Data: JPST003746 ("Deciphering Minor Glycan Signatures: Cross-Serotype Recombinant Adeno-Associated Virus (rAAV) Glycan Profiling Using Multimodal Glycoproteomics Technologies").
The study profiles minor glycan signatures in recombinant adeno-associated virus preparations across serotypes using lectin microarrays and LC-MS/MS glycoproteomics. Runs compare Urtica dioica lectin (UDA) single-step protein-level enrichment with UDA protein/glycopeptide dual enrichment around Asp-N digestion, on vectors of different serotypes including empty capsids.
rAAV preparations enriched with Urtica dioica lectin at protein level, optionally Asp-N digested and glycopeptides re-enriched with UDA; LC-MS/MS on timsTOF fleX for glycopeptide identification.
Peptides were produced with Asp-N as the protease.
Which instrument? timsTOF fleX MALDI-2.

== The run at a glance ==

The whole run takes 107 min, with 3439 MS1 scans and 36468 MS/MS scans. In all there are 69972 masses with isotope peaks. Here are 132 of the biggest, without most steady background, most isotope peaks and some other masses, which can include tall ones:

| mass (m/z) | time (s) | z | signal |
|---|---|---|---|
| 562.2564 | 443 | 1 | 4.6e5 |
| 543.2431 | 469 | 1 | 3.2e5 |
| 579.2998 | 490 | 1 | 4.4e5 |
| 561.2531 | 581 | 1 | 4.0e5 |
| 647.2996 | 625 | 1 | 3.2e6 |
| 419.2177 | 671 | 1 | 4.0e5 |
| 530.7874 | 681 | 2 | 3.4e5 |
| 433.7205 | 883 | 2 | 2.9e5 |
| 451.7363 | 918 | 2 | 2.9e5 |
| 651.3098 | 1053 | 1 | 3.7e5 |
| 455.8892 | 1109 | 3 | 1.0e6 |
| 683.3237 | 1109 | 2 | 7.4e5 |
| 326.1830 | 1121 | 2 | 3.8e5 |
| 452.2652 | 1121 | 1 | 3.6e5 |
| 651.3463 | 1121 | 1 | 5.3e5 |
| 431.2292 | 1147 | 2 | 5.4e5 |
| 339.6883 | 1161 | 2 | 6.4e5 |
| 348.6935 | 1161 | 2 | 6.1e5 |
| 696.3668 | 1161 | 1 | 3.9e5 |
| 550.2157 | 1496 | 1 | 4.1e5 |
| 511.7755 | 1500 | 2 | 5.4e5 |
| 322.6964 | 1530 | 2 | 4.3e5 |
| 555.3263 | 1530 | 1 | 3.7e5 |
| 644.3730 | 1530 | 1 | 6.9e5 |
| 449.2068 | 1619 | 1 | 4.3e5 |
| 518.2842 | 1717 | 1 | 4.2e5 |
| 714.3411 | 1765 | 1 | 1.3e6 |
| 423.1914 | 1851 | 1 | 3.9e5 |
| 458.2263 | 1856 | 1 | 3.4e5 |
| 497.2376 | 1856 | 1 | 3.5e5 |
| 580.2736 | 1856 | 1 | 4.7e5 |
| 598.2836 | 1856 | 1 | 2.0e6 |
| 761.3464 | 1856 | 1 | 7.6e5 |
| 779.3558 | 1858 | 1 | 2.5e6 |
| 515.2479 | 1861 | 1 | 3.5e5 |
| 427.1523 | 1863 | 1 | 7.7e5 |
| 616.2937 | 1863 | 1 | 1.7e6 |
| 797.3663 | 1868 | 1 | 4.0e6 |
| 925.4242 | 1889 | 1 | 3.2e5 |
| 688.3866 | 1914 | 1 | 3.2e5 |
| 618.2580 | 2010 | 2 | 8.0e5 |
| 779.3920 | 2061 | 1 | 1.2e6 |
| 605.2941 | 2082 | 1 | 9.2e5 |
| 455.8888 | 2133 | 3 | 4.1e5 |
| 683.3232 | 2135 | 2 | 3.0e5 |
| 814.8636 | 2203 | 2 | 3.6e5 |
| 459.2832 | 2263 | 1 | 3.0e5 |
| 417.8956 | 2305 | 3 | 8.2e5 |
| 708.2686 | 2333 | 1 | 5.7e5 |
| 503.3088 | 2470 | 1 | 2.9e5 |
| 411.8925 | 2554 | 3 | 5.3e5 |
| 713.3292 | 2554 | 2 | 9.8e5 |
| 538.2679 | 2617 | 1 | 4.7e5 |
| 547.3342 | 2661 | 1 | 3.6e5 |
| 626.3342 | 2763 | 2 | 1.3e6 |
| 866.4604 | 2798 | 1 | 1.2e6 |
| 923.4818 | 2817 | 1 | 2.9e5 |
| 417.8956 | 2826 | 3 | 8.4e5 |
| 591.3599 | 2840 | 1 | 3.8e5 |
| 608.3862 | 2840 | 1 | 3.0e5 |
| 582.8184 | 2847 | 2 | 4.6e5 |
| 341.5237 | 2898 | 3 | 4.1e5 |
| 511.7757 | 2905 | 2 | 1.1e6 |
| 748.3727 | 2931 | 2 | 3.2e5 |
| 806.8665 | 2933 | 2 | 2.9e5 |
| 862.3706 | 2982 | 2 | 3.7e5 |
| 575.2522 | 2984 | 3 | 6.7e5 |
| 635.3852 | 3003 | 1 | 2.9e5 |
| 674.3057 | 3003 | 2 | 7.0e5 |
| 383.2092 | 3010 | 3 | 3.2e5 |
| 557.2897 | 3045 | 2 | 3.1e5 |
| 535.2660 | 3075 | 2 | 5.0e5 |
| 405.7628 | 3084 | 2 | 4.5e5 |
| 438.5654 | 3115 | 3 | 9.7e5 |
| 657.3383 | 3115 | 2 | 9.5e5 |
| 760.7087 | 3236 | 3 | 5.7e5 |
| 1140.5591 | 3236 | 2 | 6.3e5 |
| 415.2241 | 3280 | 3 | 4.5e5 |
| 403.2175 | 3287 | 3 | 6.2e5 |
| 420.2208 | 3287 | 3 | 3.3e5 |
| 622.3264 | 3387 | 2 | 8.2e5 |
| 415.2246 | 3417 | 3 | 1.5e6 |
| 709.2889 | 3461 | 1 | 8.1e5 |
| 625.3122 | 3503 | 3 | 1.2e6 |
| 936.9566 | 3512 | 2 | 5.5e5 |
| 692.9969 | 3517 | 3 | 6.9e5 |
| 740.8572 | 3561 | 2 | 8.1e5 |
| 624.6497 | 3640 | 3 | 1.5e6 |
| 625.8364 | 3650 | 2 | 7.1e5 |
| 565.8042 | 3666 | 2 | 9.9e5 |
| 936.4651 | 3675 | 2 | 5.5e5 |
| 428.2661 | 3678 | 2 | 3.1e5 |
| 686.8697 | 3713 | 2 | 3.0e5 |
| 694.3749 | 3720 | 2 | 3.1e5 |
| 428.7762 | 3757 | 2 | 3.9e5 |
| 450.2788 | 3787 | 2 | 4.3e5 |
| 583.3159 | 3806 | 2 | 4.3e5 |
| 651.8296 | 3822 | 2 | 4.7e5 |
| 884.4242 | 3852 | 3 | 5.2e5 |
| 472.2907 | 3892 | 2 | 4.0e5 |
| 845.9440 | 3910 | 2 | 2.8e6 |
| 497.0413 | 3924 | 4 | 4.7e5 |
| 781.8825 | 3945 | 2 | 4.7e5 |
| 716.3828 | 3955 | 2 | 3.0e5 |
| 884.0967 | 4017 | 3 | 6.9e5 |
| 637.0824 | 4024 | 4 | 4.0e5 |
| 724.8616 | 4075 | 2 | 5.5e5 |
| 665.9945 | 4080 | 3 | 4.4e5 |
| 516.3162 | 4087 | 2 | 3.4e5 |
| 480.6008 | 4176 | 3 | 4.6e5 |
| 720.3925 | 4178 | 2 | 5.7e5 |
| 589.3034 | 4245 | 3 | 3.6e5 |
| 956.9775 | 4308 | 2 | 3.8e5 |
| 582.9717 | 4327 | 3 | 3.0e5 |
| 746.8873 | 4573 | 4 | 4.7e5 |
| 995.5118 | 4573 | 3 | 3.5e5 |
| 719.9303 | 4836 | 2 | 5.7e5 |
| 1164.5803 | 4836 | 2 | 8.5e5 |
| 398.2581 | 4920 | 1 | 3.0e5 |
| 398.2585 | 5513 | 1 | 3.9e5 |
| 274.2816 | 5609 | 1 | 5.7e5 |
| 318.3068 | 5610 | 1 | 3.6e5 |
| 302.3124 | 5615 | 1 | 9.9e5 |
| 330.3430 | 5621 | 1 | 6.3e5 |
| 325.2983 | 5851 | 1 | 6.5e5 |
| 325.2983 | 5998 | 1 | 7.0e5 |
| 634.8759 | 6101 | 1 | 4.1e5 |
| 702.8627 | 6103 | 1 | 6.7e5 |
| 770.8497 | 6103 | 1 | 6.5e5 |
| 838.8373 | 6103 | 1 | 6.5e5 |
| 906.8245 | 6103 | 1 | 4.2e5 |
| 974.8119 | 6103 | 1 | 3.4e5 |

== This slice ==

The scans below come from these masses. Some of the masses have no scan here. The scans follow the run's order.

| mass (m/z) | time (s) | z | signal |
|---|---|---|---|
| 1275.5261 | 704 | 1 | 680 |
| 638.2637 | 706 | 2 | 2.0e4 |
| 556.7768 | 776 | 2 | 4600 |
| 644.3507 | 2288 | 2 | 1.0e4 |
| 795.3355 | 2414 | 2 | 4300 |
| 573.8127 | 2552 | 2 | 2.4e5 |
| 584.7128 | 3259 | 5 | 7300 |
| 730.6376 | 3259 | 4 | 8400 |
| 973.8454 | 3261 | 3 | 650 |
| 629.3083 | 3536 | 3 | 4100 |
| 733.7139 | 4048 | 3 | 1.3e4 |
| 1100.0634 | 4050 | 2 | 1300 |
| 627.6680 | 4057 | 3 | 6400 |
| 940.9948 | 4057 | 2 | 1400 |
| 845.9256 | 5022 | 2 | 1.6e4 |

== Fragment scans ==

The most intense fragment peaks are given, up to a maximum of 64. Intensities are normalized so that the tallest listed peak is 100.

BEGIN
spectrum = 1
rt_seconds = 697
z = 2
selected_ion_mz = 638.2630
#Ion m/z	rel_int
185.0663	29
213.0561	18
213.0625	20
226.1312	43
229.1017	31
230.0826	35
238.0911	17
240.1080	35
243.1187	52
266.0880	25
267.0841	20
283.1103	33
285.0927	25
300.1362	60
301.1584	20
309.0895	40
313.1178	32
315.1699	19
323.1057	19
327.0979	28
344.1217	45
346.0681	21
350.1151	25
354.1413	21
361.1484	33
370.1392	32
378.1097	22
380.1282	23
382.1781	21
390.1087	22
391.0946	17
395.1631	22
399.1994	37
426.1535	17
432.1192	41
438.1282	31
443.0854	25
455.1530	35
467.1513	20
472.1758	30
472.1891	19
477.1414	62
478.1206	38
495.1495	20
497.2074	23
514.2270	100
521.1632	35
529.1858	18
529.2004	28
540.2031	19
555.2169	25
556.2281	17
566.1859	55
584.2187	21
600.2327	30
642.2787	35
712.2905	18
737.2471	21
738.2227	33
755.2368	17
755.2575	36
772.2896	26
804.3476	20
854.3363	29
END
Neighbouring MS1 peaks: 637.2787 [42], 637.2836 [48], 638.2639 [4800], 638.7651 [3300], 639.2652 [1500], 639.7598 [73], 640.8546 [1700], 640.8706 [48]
Rank 1: DNNQGADGVGNASG
Est. probability: 90%
Peak assignments: b3+ 344.1217, b8-NH3+ 755.2575, b4-NH3+ 455.1530, b6+ 600.2327, b4+ 472.1758, b9-NH3+ 854.3363, b3-NH3+ 327.0979, b5+ 529.2004, b8+ 772.2896, y10+ 804.3476

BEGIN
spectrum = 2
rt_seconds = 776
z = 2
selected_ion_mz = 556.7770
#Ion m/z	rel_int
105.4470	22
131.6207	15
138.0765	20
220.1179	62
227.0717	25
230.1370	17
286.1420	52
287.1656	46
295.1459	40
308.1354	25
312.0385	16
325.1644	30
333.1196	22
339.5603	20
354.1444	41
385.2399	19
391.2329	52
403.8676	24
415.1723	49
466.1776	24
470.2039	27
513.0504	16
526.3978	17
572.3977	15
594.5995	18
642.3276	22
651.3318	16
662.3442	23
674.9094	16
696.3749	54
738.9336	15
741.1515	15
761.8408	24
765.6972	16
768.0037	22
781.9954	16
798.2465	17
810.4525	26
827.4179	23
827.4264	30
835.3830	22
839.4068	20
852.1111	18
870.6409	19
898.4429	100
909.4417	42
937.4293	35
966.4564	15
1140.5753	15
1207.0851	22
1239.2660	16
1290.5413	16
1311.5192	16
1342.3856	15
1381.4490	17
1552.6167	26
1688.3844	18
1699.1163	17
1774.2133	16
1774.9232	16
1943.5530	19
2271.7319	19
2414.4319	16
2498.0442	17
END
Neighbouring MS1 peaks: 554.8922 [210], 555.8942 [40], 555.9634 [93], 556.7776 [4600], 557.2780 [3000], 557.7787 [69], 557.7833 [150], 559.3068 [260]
Rank 1: DVANARPQGGQ
Est. probability: 90%
Peak assignments: y9+ 898.4429, b3+ 286.1420, b9+ 909.4417, y8+ 827.4179, y6+ 642.3276, b10+ 966.4564

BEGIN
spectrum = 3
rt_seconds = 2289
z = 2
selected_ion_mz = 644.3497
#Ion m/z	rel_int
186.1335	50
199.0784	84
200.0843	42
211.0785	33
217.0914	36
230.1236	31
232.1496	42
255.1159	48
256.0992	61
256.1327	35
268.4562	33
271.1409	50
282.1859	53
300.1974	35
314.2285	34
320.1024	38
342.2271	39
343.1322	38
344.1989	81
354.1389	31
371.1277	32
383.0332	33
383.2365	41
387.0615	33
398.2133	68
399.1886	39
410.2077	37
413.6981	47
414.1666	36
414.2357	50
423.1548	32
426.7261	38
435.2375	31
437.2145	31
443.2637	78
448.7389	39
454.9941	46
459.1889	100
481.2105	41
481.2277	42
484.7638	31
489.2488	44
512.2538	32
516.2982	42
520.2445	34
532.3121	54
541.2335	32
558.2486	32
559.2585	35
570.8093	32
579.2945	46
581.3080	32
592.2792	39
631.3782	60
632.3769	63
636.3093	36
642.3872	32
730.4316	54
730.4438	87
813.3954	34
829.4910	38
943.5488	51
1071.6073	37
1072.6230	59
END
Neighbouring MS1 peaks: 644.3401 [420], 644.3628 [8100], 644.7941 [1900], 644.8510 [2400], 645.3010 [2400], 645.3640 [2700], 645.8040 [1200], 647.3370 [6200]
Rank 1: DTGANVVVTGGKVA
Est. probability: 90%
Peak assignments: b5+ 459.1889, y8+ 730.4438, y7+ 631.3782, y6+ 532.3121, y10+ 943.5488, y5-NH3+ 414.2357, y12+ 1071.6073, y3-NH3+ 300.1974, b6-NH3+ 541.2335, b6+ 558.2486

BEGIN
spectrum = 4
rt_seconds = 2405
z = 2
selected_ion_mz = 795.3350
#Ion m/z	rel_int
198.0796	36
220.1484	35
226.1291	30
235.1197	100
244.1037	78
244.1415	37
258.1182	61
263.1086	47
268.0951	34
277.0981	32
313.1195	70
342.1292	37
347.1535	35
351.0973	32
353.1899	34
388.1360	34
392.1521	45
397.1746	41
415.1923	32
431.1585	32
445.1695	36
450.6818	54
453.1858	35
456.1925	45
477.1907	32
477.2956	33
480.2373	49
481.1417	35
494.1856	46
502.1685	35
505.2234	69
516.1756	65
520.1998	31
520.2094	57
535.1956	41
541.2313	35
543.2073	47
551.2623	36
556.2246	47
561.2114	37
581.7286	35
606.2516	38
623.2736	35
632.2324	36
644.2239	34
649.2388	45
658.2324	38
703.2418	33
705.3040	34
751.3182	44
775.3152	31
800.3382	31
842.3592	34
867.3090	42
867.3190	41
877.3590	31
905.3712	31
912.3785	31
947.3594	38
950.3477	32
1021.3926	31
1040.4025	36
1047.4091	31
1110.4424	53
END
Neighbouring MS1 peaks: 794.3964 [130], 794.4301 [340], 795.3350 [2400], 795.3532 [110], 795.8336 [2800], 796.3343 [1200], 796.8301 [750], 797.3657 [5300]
Rank 1: DFEQEM[Oxidation]ATAASSSSL
Est. probability: 90%
Peak assignments: b10+ 1110.4424, y5+ 480.2373, b3+ 392.1521, b5+ 649.2388, b7+ 867.3190, b5-NH3+ 632.2324, y6+ 551.2623, b8-H2O+ 950.3477, b4+ 520.1998, b9-H2O+ 1021.3926

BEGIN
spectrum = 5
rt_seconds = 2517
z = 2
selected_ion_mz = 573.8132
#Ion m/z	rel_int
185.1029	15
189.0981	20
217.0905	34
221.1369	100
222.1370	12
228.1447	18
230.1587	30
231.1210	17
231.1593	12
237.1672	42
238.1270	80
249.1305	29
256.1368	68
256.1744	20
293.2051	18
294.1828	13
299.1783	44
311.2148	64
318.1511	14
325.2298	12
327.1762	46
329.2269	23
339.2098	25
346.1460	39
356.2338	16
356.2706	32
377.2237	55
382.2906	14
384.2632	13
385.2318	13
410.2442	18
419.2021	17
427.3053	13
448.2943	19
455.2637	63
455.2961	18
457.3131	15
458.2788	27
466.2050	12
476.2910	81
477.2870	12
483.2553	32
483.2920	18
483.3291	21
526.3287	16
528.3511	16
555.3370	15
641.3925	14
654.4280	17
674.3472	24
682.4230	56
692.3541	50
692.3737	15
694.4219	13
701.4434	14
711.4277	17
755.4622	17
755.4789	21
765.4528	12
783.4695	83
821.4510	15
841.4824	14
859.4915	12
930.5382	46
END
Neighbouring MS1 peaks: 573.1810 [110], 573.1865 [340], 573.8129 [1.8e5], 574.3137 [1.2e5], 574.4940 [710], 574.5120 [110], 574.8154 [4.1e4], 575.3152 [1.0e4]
Rank 1: no reliable match

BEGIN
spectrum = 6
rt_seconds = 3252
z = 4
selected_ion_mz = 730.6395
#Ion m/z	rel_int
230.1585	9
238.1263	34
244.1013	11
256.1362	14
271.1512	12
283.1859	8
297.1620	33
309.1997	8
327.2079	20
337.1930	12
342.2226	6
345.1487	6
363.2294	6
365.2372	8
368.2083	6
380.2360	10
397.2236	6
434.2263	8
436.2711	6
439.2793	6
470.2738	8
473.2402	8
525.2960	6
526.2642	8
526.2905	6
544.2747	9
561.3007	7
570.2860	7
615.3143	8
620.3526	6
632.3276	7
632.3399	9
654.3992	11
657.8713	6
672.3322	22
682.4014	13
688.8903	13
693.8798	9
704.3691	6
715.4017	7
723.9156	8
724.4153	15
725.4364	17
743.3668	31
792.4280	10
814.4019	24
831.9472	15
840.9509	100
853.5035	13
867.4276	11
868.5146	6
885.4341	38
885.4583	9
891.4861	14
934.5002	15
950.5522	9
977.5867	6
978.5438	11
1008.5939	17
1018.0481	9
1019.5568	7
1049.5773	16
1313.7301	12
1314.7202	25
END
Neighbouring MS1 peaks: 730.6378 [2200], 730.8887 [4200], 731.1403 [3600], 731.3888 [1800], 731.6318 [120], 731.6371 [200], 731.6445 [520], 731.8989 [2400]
Rank 1: DQTKAQAAAPASVPAQAPKRTQAPTKASE
Est. probability: 90%
Peak assignments: y16++ 840.9509, b9+ 885.4341, b7+ 743.3668, b8+ 814.4019, b6+ 672.3322, y16-H2O++ 831.9472, int. PKRTQA 682.4014, y12+ 1313.7301, b9-H2O+ 867.4276, y15++ 792.4280, b5+ 544.2747, y20++ 1018.0481, y4+ 434.2263, b4+ 473.2402, b5-H2O+ 526.2642, y6+ 632.3276, b15++ 704.3691

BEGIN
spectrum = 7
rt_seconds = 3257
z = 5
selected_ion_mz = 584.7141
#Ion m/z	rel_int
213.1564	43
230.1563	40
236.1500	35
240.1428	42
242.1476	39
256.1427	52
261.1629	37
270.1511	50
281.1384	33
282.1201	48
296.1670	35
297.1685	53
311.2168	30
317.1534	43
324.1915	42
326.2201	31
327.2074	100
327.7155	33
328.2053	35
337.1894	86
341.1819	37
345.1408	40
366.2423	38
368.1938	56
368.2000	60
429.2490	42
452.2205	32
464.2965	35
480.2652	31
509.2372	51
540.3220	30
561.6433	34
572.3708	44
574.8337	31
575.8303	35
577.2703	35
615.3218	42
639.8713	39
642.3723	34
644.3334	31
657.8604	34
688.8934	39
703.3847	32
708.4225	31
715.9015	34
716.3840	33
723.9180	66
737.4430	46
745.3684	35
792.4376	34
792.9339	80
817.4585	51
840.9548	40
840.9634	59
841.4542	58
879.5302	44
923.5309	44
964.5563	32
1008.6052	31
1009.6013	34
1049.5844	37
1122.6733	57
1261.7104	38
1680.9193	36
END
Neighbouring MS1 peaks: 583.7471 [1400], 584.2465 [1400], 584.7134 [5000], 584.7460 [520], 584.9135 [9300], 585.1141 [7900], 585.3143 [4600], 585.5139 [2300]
Rank 1: DQTKAQAAAPASVPAQAPKRTQAPTKASE
Est. probability: 60%
Also possible: something else (prob. 40%)
Peak assignments: y16++ 13C 841.4542, b3+ 345.1408, y16++ 840.9548, y16+ 1680.9193, y15++ 792.4376

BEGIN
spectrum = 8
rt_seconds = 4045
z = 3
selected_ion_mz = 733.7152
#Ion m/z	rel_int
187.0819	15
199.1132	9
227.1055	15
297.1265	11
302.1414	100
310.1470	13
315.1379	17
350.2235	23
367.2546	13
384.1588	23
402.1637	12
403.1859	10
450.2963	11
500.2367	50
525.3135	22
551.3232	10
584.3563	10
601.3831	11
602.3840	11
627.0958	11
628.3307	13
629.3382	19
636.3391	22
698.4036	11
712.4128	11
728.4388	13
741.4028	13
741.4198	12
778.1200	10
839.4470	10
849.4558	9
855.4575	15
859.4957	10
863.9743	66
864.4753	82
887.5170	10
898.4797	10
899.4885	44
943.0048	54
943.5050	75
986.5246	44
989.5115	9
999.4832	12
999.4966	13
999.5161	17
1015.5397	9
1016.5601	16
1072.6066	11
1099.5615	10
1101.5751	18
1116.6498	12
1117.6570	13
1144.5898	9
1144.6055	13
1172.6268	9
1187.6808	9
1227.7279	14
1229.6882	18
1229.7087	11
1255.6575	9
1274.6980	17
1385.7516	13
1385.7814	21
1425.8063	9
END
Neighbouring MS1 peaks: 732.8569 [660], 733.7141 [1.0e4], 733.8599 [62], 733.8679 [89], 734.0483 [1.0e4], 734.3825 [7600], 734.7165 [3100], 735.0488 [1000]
Rank 1: DAQSAPLRVYVEELKPTPEG
Est. probability: 99%
Peak assignments: y15++ 13C 864.4753, y17++ 13C 943.5050, y15++ 863.9743, y17++ 943.0048, y5+ 500.2367, y16++ 899.4885, b4-H2O+ 384.1588, b10+ 1101.5751, y15-NH3++ 855.4575, y9+ 999.4966, y6+ 628.3307, b4+ 402.1637, y7+ 741.4198, y4+ 403.1859, b8+ 839.4470, b18-NH3++ 989.5115

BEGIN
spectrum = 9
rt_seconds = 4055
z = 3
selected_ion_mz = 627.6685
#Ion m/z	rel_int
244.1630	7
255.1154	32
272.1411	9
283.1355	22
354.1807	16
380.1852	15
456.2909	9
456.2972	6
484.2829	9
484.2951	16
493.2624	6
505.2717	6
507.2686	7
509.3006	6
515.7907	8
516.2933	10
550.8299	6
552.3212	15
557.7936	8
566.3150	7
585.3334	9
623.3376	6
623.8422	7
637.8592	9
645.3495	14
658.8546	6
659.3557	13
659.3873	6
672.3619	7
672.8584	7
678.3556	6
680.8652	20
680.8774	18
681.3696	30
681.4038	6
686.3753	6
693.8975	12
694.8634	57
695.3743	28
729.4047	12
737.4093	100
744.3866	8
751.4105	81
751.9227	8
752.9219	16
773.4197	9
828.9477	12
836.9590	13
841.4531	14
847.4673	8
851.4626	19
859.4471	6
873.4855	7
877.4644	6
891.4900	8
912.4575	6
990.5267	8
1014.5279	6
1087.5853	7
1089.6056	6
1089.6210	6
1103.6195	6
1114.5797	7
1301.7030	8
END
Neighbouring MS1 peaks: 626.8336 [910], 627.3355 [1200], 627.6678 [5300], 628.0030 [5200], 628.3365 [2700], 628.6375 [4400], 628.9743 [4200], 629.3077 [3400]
Rank 1: DRVITTSTRTWALPTY
Est. probability: 99%
Peak assignments: b13++ 751.4105, b12++ 694.8634, b3-NH3+ 354.1807, y3+ 380.1852, b15-H2O++ 841.4531, b11++ 659.3557, b9++ 13C 516.2933, b5+ 585.3334, a4+ 456.2909, b7+ 773.4197, b4+ 484.2829, b10-NH3++ 557.7936, b9++ 515.7907, b10-NH3+ 1114.5797, b9-NH3++ 507.2686, b10++ 566.3150, y4+ 493.2624, b6+ 686.3753

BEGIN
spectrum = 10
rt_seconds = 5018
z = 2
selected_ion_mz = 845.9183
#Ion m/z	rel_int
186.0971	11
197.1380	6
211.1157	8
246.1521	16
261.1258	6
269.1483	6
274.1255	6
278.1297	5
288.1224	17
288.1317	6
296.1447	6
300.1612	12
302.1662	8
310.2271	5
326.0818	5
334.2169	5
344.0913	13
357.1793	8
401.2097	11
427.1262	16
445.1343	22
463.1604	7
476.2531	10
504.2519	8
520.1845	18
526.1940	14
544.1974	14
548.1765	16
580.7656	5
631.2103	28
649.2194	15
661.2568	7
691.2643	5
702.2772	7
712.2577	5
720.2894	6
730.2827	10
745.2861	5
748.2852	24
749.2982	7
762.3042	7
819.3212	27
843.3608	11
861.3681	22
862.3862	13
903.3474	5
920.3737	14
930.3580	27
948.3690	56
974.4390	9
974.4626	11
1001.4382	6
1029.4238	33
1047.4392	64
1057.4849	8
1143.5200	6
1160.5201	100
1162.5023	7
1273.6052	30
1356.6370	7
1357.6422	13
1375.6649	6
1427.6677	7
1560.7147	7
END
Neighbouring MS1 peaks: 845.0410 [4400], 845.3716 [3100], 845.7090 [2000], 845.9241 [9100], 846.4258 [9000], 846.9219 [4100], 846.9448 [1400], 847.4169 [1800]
Rank 1: DALGFC[+45.9877]GHTVILTANL
Est. probability: 90%
Peak assignments: b11+ 1160.5201, b10+ 1047.4392, b9+ 948.3690, b10-H2O+ 1029.4238, b12+ 1273.6052, b9-H2O+ 930.3580, int. C[+45.9877]GHT 445.1343, a9+ 920.3737, b3+ 300.1612, y4-NH3+ 401.2097, a5+ 476.2531, b4+ 357.1793, b5+ 504.2519, b13-H2O+ 1356.6370, b14-H2O+ 1427.6677, b11++ 580.7656

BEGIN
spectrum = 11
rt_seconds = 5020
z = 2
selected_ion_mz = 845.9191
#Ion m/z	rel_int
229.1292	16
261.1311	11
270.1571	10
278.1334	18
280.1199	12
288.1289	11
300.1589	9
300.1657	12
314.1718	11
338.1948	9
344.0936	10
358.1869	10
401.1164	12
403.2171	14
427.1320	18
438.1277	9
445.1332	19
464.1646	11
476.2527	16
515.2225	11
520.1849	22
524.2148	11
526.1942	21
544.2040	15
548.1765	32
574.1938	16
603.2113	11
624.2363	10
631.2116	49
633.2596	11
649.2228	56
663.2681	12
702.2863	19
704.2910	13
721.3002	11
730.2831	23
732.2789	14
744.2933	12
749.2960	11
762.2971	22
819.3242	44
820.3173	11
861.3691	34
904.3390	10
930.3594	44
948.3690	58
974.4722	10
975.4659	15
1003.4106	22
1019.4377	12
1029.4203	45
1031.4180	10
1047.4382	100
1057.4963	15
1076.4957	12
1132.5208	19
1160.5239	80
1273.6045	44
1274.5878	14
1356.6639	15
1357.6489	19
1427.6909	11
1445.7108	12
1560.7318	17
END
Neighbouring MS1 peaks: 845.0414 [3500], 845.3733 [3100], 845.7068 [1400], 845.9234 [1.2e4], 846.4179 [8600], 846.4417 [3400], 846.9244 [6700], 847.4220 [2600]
The same precursor as scan 10 and at about the same time. The peaks in common include scan 10's b3+, b9+, b10+, b11+ and b12+.
Rank 1: DALGFC[+45.9877]GHTVILTANL
Est. probability: 90%
Peak assignments: b10+ 1047.4382, b11+ 1160.5239, b9+ 948.3690, b10-H2O+ 1029.4203, b12+ 1273.6045, b9-H2O+ 930.3594, int. C[+45.9877]GHT 445.1332, a11+ 1132.5208, a10+ 1019.4377, b10-H2O++ 515.2225, b14-H2O+ 1427.6909, b3+ 300.1589

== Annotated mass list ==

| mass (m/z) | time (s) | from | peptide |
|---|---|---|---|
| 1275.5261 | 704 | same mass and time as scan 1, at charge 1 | DNNQGADGVGNASG |
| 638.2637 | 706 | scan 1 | DNNQGADGVGNASG |
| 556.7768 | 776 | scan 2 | DVANARPQGGQ |
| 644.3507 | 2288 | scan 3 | DTGANVVVTGGKVA |
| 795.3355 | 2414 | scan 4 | DFEQEM[Oxidation]ATAASSSSL |
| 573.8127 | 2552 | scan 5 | unknown |
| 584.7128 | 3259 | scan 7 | DQTKAQAAAPASVPAQAPKRTQAPTKASE (uncertain) |
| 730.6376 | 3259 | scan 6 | DQTKAQAAAPASVPAQAPKRTQAPTKASE |
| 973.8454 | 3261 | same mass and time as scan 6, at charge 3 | DQTKAQAAAPASVPAQAPKRTQAPTKASE |
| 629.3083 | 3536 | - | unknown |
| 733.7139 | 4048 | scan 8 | DAQSAPLRVYVEELKPTPEG |
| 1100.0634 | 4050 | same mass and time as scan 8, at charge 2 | DAQSAPLRVYVEELKPTPEG |
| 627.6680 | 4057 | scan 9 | DRVITTSTRTWALPTY |
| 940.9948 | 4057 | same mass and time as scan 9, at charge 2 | DRVITTSTRTWALPTY |
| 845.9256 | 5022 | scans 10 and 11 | DALGFC[+45.9877]GHTVILTANL |